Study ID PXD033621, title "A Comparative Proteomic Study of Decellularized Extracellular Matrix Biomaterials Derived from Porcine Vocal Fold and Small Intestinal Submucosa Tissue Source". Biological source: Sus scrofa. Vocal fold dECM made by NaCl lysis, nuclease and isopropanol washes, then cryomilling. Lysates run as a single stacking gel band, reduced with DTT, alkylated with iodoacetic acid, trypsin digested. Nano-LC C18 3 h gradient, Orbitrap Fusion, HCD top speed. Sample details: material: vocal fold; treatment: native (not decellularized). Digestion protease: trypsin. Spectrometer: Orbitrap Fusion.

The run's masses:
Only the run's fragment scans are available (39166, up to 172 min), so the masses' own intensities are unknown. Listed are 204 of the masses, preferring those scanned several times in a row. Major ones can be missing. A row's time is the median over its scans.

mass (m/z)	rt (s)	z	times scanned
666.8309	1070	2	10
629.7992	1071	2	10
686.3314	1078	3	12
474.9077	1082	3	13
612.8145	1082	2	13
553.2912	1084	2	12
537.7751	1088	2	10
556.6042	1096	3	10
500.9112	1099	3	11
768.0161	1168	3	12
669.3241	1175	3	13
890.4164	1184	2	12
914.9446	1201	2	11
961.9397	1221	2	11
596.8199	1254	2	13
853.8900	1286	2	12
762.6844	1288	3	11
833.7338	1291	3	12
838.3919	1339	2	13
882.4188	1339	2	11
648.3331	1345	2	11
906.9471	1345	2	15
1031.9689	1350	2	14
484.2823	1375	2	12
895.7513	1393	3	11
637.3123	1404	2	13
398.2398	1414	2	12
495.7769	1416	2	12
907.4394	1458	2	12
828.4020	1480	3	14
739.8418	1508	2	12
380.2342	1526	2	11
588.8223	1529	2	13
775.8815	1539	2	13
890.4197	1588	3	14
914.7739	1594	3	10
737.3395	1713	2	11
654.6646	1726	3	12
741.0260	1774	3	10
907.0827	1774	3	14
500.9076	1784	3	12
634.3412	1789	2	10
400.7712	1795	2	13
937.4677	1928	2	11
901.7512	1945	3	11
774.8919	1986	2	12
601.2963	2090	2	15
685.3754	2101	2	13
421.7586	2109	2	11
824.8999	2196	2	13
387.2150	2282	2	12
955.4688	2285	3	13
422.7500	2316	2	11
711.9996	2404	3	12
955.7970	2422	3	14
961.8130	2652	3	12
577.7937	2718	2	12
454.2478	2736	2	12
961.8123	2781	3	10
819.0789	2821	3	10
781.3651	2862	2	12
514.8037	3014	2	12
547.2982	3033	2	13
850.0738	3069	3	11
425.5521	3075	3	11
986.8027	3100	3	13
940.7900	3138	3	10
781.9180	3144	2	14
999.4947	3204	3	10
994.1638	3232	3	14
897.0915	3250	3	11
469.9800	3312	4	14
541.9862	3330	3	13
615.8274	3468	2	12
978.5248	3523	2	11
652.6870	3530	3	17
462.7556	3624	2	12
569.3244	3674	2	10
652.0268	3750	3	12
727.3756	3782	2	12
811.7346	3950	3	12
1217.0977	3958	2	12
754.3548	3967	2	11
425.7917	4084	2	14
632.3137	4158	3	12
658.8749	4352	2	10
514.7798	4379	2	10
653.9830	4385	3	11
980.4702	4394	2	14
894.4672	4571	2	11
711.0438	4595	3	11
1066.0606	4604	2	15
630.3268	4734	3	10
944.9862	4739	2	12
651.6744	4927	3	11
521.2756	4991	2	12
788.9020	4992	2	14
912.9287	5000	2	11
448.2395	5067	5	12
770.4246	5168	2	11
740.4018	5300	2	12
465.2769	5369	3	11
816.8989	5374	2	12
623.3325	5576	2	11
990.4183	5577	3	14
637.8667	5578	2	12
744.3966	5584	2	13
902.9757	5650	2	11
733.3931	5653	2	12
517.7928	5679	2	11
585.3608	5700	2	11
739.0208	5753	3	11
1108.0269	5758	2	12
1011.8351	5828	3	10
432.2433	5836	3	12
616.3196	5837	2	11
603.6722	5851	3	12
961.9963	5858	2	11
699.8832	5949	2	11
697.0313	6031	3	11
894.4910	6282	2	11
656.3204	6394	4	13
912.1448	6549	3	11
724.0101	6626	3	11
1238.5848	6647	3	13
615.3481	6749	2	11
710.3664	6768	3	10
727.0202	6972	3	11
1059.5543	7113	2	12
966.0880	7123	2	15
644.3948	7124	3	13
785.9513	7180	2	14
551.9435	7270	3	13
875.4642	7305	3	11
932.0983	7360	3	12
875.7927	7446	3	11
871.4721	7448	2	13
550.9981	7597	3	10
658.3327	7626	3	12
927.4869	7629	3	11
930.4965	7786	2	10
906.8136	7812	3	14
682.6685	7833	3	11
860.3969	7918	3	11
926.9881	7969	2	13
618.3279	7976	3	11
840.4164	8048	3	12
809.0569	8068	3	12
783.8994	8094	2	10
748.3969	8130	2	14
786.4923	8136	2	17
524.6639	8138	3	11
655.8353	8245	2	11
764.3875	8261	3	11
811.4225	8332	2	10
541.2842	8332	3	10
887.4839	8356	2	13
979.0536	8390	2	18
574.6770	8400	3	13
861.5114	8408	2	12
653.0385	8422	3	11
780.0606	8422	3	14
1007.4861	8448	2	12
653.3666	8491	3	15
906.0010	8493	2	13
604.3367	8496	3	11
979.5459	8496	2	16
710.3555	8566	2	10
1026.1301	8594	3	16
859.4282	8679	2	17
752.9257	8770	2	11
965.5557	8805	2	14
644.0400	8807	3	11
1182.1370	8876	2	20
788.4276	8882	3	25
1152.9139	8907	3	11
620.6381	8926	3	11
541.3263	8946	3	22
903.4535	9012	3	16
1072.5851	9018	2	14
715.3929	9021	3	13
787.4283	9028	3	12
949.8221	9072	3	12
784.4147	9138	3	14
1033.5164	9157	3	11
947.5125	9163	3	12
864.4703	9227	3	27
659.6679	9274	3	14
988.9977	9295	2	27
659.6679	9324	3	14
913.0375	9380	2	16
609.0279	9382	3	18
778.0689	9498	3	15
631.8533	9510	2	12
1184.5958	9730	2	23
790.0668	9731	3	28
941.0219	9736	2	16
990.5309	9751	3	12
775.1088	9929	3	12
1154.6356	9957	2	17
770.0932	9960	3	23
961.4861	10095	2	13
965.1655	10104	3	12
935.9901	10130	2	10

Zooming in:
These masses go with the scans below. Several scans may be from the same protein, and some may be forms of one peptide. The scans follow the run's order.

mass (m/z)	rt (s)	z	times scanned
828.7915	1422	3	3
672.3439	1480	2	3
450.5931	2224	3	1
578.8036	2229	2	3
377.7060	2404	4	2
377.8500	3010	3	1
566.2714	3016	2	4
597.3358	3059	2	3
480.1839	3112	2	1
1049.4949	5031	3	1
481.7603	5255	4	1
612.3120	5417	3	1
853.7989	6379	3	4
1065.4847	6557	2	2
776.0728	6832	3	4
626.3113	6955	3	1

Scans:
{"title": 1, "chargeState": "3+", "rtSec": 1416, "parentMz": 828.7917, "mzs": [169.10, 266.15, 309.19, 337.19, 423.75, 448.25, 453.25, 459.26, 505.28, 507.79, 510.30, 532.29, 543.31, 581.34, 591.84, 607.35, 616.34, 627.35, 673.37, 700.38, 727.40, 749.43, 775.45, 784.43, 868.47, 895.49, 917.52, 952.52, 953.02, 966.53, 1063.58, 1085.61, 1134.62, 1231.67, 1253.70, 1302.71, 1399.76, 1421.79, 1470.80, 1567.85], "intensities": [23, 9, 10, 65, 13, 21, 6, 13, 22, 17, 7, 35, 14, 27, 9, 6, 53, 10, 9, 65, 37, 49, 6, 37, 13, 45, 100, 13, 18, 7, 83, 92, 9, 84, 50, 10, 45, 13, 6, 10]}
Putative peptide: KPAAAAAPAPAPAPAPAPAPAPPKEEK
Match probability: 99%
Source protein: Myosin light chain 1/3, skeletal muscle isoform (A0A8D1JT38)
Explained peaks: 917.52 is b_11+; 1085.61 is b_13+; 1231.67 is y_12+; 1063.58 is y_10+; 700.38 is y_14++; 337.19 is int APAP; 616.34 is y_12++; 1253.70 is b_15+; 749.43 is b_9+; 1399.76 is y_14+; 895.49 is y_8+; 727.40 is y_6+; 784.43 is y_16++; 532.29 is y_10++; 581.34 is b_7+; 169.10 is int PA; 505.28 is int PAPAPA; 448.25 is y_8++; 953.02 is y_20++ isotope; 507.79 is b_12++; 543.31 is b_13++; 868.47 is y_18++; 1421.79 is b_17+; 952.52 is y_20++; 423.75 is b_10++; 459.26 is b_11++; 1302.71 is y_13+; 627.35 is b_15++; 1567.85 is y_16+; 1134.62 is y_11+; 591.84 is b_14++; 266.15 is int PAP; 510.30 is b_6+; 966.53 is y_9+; 453.25 is int PAAAAA; 1470.80 is y_15+

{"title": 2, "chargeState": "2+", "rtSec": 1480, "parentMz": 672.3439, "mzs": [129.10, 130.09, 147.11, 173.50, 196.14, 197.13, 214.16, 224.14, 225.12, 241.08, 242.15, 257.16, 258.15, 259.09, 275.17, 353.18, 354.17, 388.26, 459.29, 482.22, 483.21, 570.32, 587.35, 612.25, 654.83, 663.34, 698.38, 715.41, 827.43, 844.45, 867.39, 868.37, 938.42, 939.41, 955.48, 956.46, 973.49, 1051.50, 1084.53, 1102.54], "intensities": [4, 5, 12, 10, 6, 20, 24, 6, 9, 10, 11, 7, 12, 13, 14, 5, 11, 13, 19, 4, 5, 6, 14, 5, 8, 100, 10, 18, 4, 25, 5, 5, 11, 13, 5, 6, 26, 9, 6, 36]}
Putative peptide: QLEEEQQALQK
Match probability: 99%
Source protein: Tropomyosin 2 (TPM2, A0A8D0X948)
Explained peaks: 663.34 is parent-H2O++; 1102.54 is y_9+; 973.49 is y_8+; 844.45 is y_7+; 214.16 is a_2+; 459.29 is y_4+; 715.41 is y_6+; 587.35 is y_5+; 275.17 is y_2+; 388.26 is y_3+; 259.09 is int EE; 939.41 is b_8-NH3+; 147.11 is y_1+; 258.15 is y_2-NH3+; 242.15 is b_2+; 354.17 is b_3-NH3+; 938.42 is b_8-H2O+; 698.38 is y_6-NH3+; 241.08 is int EE-H2O; 225.12 is b_2-NH3+; 1051.50 is b_9-H2O+; 257.16 is y_2-H2O+; 224.14 is b_2-H2O+; 570.32 is y_5-NH3+; 1084.53 is y_9-H2O+; 483.21 is b_4-NH3+; 867.39 is b_7-H2O+; 130.09 is y_1-NH3+; 353.18 is b_3-H2O+; 868.37 is b_7-NH3+; 612.25 is b_5-NH3+; 955.48 is y_8-H2O+; 827.43 is y_7-NH3+; 129.10 is y_1-H2O+; 482.22 is b_4-H2O+

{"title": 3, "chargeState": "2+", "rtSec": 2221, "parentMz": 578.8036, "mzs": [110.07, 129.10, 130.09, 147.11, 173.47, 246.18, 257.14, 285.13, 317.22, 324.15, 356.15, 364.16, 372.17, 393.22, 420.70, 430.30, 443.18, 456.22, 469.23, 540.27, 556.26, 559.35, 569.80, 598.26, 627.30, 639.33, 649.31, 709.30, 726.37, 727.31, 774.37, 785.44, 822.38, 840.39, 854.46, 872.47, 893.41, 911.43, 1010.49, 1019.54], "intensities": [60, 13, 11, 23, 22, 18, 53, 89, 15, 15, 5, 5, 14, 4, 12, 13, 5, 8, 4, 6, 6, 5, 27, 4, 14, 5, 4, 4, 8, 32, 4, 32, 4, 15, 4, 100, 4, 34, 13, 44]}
Putative peptide: HFSPEEIAVK
Match probability: 99%
Source protein: Heat shock protein beta-6 (HSPB6, A0A4X1TIY7)
Explained peaks: 872.47 is y_8+; 285.13 is b_2+; 110.07 is imm. H; 257.14 is a_2+; 1019.54 is y_9+; 911.43 is b_8+; 727.31 is b_6+; 785.44 is y_7+; 569.80 is parent-H2O++; 147.11 is y_1+; 246.18 is y_2+; 840.39 is b_7+; 317.22 is y_3+; 372.17 is b_3+; 129.10 is y_1-H2O+; 430.30 is y_4+; 1010.49 is b_9+; 420.70 is b_7++; 130.09 is y_1-NH3+; 456.22 is b_8++; 540.27 is int PEEIA; 356.15 is int PEE; 443.18 is int SPEE; 639.33 is int PEEIAV; 364.16 is b_6++; 559.35 is y_5+; 822.38 is b_7-H2O+; 854.46 is y_8-H2O+; 598.26 is b_5+; 393.22 is y_7++; 469.23 is int PEEI; 893.41 is b_8-H2O+

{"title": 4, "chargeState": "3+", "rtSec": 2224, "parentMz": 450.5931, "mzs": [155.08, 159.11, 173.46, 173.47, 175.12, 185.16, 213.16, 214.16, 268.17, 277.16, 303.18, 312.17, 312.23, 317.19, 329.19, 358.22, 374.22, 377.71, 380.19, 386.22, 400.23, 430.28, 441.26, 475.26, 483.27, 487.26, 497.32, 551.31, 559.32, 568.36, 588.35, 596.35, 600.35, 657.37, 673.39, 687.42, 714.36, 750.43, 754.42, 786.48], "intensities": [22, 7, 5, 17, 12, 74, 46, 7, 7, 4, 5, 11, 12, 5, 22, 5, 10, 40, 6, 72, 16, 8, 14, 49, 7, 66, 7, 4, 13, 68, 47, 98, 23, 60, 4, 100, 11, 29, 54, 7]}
Putative peptide: RASAPLPGLSAPGR
Match probability: 99%
Source protein: Heat shock protein beta-6 (HSPB6, A0A4X1TIY7)
Explained peaks: 596.35 is b_6+; 386.22 is b_4+; 568.36 is a_6+; 487.26 is y_5+; 657.37 is y_7+; 754.42 is y_8+; 377.71 is y_8++; 750.43 is b_8+; 600.35 is y_6+; 329.19 is y_3+; 155.08 is int PG; 400.23 is y_4+; 175.12 is y_1+; 312.17 is y_3-NH3+; 268.17 is int LPG; 483.27 is b_5+; 358.22 is a_4+; 551.31 is b_12-NH3++
Likely co-fragmented peptide: LVVITAGAR/2 at m/z 450.29, with 213.16 is b_2+; 303.18 is y_3+; 312.23 is b_3+; 374.22 is y_4+; 475.26 is y_5+; 588.35 is y_6+; 687.42 is y_7+; 786.48 is y_8+

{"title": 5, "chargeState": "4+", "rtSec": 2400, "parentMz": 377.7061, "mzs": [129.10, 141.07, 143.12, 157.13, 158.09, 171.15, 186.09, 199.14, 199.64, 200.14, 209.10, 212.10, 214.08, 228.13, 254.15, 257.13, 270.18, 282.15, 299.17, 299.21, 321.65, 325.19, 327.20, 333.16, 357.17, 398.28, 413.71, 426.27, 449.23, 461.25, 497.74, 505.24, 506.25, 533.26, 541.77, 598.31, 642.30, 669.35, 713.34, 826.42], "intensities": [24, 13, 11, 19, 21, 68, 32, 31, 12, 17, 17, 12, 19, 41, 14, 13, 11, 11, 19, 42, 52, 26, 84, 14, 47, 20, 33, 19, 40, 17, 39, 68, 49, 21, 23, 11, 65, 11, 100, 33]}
Putative peptide: VVAGVANALAHK[Carboxymethyl]YH
Match probability: 50%
Source protein: Hemoglobin subunit beta (HBB, P02067) (or a close relative), if the peptide is right
Explained peaks: 713.34 is y_5+; 327.20 is b_4+; 505.24 is y_3+; 171.15 is a_2+; 642.30 is y_4+; 321.65 is y_4++; 506.25 is y_8++; 357.17 is y_5++; 299.21 is a_4+; 228.13 is int VAG; 449.23 is y_7++; 497.74 is y_8-NH3++; 413.71 is y_6++; 826.42 is y_6+; 186.09 is int AN; 199.14 is b_2+; 541.77 is y_9++; 158.09 is int AN-CO; 533.26 is y_9-NH3++; 398.28 is a_5+; 426.27 is b_5+; 299.17 is int NAL; 209.10 is int AH; 257.13 is int ANA; 270.18 is b_3+

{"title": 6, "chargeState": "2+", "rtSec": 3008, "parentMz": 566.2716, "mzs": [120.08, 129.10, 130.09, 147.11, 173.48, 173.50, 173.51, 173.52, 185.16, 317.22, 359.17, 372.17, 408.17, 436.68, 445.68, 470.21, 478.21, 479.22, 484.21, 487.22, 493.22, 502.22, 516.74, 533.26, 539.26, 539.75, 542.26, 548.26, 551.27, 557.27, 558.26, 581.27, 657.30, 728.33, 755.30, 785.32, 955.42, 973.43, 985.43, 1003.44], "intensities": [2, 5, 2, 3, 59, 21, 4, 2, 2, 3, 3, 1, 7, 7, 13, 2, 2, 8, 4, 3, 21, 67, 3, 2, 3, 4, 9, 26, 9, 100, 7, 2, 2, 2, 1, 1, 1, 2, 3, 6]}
Putative peptide: unknown

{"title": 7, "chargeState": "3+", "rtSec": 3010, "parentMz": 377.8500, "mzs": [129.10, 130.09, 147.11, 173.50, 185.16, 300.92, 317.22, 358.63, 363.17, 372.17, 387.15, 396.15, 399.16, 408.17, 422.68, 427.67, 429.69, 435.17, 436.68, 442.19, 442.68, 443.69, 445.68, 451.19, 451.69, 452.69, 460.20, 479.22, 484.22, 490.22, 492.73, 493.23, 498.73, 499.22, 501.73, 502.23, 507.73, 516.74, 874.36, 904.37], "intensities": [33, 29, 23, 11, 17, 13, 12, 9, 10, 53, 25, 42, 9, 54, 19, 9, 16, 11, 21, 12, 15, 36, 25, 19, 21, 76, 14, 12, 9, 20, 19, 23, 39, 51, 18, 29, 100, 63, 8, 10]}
Putative peptide: VLQSFSDGLK, carrying a calcium ion in place of two protons (+37.947 Da) at an undetermined site
Match probability: 40%
Source protein: Hemoglobin subunit beta (HBB, P02067) (or a close relative), if the peptide is right
Explained peaks: 507.73 is y_9-H2O++; 516.74 is y_9++; 372.17 is parent-NH3+++; 129.10 is y_1-H2O+; 130.09 is y_1-NH3+; 147.11 is y_1+; 451.69 is y_8-NH3++; 451.19 is y_8-H2O++; 185.16 is a_2+; 460.20 is y_8++; 317.22 is y_3+; 363.17 is int QSF

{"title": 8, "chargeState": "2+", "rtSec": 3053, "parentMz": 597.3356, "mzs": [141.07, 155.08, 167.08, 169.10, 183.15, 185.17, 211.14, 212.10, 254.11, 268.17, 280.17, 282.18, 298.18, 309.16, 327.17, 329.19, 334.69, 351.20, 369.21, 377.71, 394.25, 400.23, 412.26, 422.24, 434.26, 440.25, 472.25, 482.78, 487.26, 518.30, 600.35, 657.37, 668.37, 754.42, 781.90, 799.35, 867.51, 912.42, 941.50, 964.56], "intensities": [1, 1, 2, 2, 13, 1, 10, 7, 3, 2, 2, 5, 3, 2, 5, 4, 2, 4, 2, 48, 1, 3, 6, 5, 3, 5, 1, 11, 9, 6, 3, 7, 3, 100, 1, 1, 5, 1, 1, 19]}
Against scan 4, this peptide measures about 156.10 Da lighter. The peaks in common include scan 4's y_3+, y_4+, y_5+, y_6+, y_7+, y_8+ and y_8++. Shifted by that mass: scan 4's b_5+ to 327.17 (b_4+ here), b_6+ to 440.25 (b_5+ here).
Putative peptide: ASAPLPGLSAPGR
Match probability: 99%
Source protein: Heat shock protein beta-6 (HSPB6, A0A4X1TIY7)
Explained peaks: 754.42 is y_8+; 377.71 is y_8++; 964.56 is y_10+; 183.15 is int PL-CO; 482.78 is y_10++; 211.14 is int PL; 487.26 is y_5+; 212.10 is b_3-H2O+; 657.37 is y_7+; 518.30 is y_11++; 412.26 is a_5+; 327.17 is b_4+; 867.51 is y_9+; 282.18 is int APL; 422.24 is b_5-H2O+; 440.25 is b_5+; 329.19 is y_3+; 434.26 is y_9++; 600.35 is y_6+; 400.23 is y_4+; 369.21 is int SAPL; 169.10 is int AP; 309.16 is b_4-H2O+; 268.17 is int LPG; 155.08 is int PG; 141.07 is b_2-H2O+

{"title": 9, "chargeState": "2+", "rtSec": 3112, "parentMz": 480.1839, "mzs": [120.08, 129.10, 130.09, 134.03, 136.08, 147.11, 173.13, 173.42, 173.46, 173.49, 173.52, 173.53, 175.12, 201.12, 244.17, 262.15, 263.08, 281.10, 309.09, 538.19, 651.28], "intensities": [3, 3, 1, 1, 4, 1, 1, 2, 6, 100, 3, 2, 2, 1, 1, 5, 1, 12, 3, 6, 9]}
Putative peptide: C[Carboxymethyl]FLC[Carboxymethyl]DSR
Match probability: 98%
Source protein: Laminin subunit beta-2 (LAMB2, A0A8D0Q8X1)
Explained peaks: 281.10 is a_2+; 651.28 is y_5+; 538.19 is y_4+; 262.15 is y_2+; 120.08 is imm. F; 309.09 is b_2+; 175.12 is y_1+; 134.03 is a_1+

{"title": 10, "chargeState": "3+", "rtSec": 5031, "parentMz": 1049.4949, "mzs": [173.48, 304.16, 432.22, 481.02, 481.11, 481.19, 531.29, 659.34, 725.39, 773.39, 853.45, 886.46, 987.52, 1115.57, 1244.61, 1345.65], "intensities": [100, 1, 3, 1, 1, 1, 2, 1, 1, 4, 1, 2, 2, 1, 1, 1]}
Putative peptide: AQGAAQGAIQEAM[Oxidation]VDTQDTEQTLNQVQER
Match probability: 90%
Source protein: Laminin subunit beta-2 (LAMB2, A0A8D0Q8X1)
Explained peaks: 773.39 is y_6+; 432.22 is y_3+; 987.52 is y_8+; 886.46 is y_7+; 531.29 is y_4+; 1244.61 is y_10+; 1115.57 is y_9+; 659.34 is y_5+; 1345.65 is y_11+; 304.16 is y_2+

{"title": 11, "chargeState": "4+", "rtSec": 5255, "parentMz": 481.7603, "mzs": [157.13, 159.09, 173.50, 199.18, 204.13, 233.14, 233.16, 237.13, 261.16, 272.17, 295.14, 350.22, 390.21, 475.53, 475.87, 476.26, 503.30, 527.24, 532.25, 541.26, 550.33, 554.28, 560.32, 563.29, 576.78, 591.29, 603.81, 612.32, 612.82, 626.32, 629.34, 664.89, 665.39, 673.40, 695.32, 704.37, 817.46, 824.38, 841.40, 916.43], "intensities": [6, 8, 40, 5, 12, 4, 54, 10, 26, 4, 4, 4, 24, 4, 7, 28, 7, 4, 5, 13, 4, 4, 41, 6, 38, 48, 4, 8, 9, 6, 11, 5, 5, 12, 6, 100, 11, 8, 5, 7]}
Putative peptide: unidentified

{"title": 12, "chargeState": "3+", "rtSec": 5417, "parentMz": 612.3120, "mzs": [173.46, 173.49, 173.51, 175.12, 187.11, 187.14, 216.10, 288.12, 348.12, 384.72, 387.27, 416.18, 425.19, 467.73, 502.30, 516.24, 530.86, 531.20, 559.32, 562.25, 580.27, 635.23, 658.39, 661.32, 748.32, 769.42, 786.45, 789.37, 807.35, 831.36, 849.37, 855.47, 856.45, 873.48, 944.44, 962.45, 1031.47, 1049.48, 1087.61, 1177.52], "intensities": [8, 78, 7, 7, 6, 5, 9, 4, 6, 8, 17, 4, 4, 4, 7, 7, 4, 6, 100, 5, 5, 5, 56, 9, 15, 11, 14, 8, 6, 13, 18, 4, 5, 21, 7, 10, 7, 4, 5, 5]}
Putative peptide: TGEC[Carboxymethyl]K[Carboxymethyl]ITLSQVGDVLR
Match probability: 75%
Source protein: Myosin light chain 1/3, skeletal muscle isoform (A0A8D1JT38), if the peptide is right
Explained peaks: 559.32 is y_5+; 658.39 is y_6+; 873.48 is y_8+; 849.37 is b_7+; 387.27 is y_3+; 748.32 is b_6+; 786.45 is y_7+; 831.36 is b_7-H2O+; 769.42 is y_7-NH3+; 962.45 is b_8+; 216.10 is int SQ; 384.72 is y_7-H2O++; 944.44 is b_8-H2O+; 175.12 is y_1+; 502.30 is y_4+; 1031.47 is b_9-H2O+; 516.24 is b_9-H2O++; 348.12 is int C[Carboxymethyl]K[Carboxymethyl]; 580.27 is b_10-H2O++; 635.23 is b_5+; 1087.61 is y_10+; 856.45 is y_8-NH3+; 416.18 is b_7-H2O++; 1049.48 is b_9+; 288.12 is b_3+; 425.19 is b_7++; 855.47 is y_8-H2O+

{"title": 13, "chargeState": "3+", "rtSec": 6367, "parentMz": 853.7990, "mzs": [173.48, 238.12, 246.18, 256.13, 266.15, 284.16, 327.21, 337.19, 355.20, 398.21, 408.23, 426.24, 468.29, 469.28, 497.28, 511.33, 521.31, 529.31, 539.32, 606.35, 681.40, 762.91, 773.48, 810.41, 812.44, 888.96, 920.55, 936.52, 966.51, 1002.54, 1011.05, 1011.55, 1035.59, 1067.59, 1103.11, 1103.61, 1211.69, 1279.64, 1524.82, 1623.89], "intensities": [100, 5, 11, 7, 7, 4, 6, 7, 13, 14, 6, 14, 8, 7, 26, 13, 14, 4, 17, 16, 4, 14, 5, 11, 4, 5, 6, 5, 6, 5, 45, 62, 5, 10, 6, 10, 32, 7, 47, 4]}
Putative peptide: APSVALPTAQVPTDPGHFSVLLDVK
Match probability: 90%
Source protein: Heat shock protein beta-6 (HSPB6, A0A4X1TIY7)
Explained peaks: 1011.55 is y_19++ isotope; 1524.82 is y_14+; 1011.05 is y_19++; 1211.69 is y_11+; 497.28 is int PTAQV; 539.32 is b_6+; 606.35 is y_11++; 426.24 is b_5+; 521.31 is b_6-H2O+; 398.21 is int PTAQ; 762.91 is y_14++; 355.20 is b_4+; 511.33 is a_6+; 246.18 is y_2+; 1067.59 is y_20++; 1103.61 is y_21++ isotope; 468.29 is int PSVAL; 337.19 is b_4-H2O+; 256.13 is b_3+; 266.15 is int PSV-H2O; 408.23 is b_5-H2O+; 327.21 is a_4+; 1103.11 is y_21++; 920.55 is y_8+; 1002.54 is y_19-NH3++; 1035.59 is b_11+; 773.48 is y_7+; 936.52 is b_10+; 238.12 is b_3-H2O+; 284.16 is int PSV; 812.44 is y_15++; 529.31 is y_9++; 1623.89 is y_15+

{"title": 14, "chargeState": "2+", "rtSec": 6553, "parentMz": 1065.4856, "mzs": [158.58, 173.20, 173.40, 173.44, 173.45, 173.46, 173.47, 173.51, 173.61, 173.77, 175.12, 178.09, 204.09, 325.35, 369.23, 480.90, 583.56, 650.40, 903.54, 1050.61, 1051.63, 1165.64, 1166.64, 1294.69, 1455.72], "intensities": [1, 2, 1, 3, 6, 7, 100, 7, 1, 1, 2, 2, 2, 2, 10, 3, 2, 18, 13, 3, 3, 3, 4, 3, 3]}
Putative peptide: YFSYDC[Carboxymethyl]GADFPGVPLAPPR
Match probability: 90%
Source protein: Laminin subunit beta-2 (LAMB2, A0A8D0Q8X1)
Explained peaks: 650.40 is y_6+; 903.54 is y_9+; 369.23 is y_3+; 1166.64 is y_11+ isotope; 1165.64 is y_11+; 1050.61 is y_10+; 175.12 is y_1+

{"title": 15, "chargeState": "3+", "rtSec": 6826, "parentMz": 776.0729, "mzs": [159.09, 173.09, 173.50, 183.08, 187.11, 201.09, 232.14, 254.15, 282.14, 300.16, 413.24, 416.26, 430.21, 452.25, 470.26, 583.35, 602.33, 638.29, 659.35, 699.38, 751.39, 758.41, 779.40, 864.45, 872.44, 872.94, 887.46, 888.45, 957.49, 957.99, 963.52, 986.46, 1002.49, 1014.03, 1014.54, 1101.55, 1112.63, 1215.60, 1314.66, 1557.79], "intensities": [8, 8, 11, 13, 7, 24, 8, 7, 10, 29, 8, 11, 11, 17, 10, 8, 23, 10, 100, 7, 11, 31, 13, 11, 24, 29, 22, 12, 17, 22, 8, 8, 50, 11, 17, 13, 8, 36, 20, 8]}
Putative peptide: EAVLGLWGK[Carboxymethyl]VNVDEVGGEALGR
Match probability: 75%
Source protein: Hemoglobin subunit beta (HBB, P02067) (or a close relative), if the peptide is right
Explained peaks: 659.35 is y_7+; 1002.49 is y_10+; 1215.60 is y_12+; 758.41 is y_8+; 300.16 is b_3+; 872.94 is y_16++ isotope; 201.09 is b_2+; 872.44 is y_16++; 602.33 is y_6+; 887.46 is y_9+; 957.99 is y_18++ isotope; 1314.66 is y_13+; 1014.54 is y_19++ isotope; 452.25 is b_5-H2O+; 957.49 is y_18++; 779.40 is y_15++; 183.08 is b_2-H2O+; 1101.55 is y_11+; 430.21 is int WGK[Carboxymethyl]; 1014.03 is y_19++; 416.26 is y_4+; 470.26 is b_5+; 282.14 is b_3-H2O+; 159.09 is imm. W; 232.14 is y_2+; 583.35 is b_6+; 1557.79 is y_15+; 413.24 is b_4+; 173.09 is a_2+

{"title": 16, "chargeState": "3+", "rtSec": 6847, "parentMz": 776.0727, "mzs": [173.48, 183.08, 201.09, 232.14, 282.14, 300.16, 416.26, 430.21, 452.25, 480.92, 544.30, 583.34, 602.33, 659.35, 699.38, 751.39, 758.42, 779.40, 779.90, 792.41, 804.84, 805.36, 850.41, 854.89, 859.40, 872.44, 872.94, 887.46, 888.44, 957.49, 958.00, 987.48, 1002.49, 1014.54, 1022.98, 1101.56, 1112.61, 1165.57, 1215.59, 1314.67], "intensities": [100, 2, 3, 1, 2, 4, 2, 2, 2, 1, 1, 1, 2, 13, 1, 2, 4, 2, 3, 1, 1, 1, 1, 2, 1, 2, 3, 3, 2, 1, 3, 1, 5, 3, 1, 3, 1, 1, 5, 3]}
Putative peptide: EAVLGLWGK[Carboxymethyl]VNVDEVGGEALGR
Match probability: 75%
Source protein: Hemoglobin subunit beta (HBB, P02067) (or a close relative), if the peptide is right
Explained peaks: 659.35 is y_7+; 1002.49 is y_10+; 1215.59 is y_12+; 758.42 is y_8+; 300.16 is b_3+; 887.46 is y_9+; 1314.67 is y_13+; 958.00 is y_18++ isotope; 872.94 is y_16++ isotope; 779.90 is y_15++ isotope; 201.09 is b_2+; 1101.56 is y_11+; 872.44 is y_16++; 602.33 is y_6+; 416.26 is y_4+; 183.08 is b_2-H2O+; 282.14 is b_3-H2O+; 779.40 is y_15++; 452.25 is b_5-H2O+; 430.21 is int WGK[Carboxymethyl]; 232.14 is y_2+; 957.49 is y_18++; 583.34 is b_6+

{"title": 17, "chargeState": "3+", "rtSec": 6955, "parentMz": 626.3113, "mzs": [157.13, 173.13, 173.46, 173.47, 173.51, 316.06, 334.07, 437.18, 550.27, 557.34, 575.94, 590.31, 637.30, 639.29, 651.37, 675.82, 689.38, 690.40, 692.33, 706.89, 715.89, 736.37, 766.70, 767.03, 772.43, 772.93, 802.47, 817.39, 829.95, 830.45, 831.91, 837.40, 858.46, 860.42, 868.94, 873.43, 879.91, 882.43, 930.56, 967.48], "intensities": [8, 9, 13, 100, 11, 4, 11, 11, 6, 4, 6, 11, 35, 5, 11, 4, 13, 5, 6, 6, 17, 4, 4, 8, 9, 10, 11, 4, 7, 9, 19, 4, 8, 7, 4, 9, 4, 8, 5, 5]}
Putative peptide: C[Carboxymethyl]GDLEEELKIVTN[Deamidated]NLK
Match probability: 60%
Other candidates: C[Carboxymethyl]GDLEEELKIVTNN[Deamidated]LK 35%
These differ only in where the modification sits.
Source protein: Tropomyosin 2 (TPM2, A0A8D0X948)
Explained peaks, taking the likeliest candidate: 715.89 is y_12++; 689.38 is y_6+; 590.31 is y_5+; 651.37 is y_11++; 334.07 is b_3+; 802.47 is y_7+; 772.93 is y_13++ isotope; 772.43 is y_13++; 830.45 is y_14++ isotope; 858.46 is y_15++; 829.95 is y_14++; 706.89 is y_12-H2O++; 930.56 is y_8+; 316.06 is b_3-H2O+

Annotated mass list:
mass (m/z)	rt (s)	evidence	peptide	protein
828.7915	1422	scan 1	KPAAAAAPAPAPAPAPAPAPAPPKEEK	Myosin light chain 1/3, skeletal muscle isoform (A0A8D1JT38)
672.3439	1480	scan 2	QLEEEQQALQK	TPM2
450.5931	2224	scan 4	RASAPLPGLSAPGR	HSPB6
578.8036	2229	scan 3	HFSPEEIAVK	HSPB6
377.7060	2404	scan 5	VVAGVANALAHK[Carboxymethyl]YH (uncertain)	HBB (or a close relative), if the peptide is right
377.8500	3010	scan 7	VLQSFSDGLK and a calcium ion in place of two protons (+37.947 Da), position not fixed by the fragments (only a guess)	HBB (or a close relative), if the peptide is right
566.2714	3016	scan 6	unlabelled	-
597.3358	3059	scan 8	ASAPLPGLSAPGR	HSPB6
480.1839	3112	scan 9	C[Carboxymethyl]FLC[Carboxymethyl]DSR	LAMB2
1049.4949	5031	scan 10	AQGAAQGAIQEAM[Oxidation]VDTQDTEQTLNQVQER	LAMB2
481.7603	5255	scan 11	unlabelled	-
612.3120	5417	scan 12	TGEC[Carboxymethyl]K[Carboxymethyl]ITLSQVGDVLR (uncertain)	Myosin light chain 1/3, skeletal muscle isoform (A0A8D1JT38), if the peptide is right
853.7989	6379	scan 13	APSVALPTAQVPTDPGHFSVLLDVK	HSPB6
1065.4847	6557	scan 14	YFSYDC[Carboxymethyl]GADFPGVPLAPPR	LAMB2
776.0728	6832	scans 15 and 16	EAVLGLWGK[Carboxymethyl]VNVDEVGGEALGR (uncertain)	HBB (or a close relative), if the peptide is right
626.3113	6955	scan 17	C[Carboxymethyl]GDLEEELKIVTN[Deamidated]NLK (site uncertain)	TPM2

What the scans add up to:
- Scans 2 and 17: 2 peptides of Tropomyosin 2 (TPM2, A0A8D0X948). These scans cover residues 113-123 and 265-280 of its 359 residues.
- Scans 3, 4, 8 and 13: 4 peptides of Heat shock protein beta-6 (HSPB6, A0A4X1TIY7). These scans cover residues 14-27 and 57-91 of its 163 residues.
- Scans 9, 10 and 14: 3 peptides of Laminin subunit beta-2 (LAMB2, A0A8D0Q8X1). These scans cover residues 171-177, 260-278 and 1705-1733 of its 1886 residues.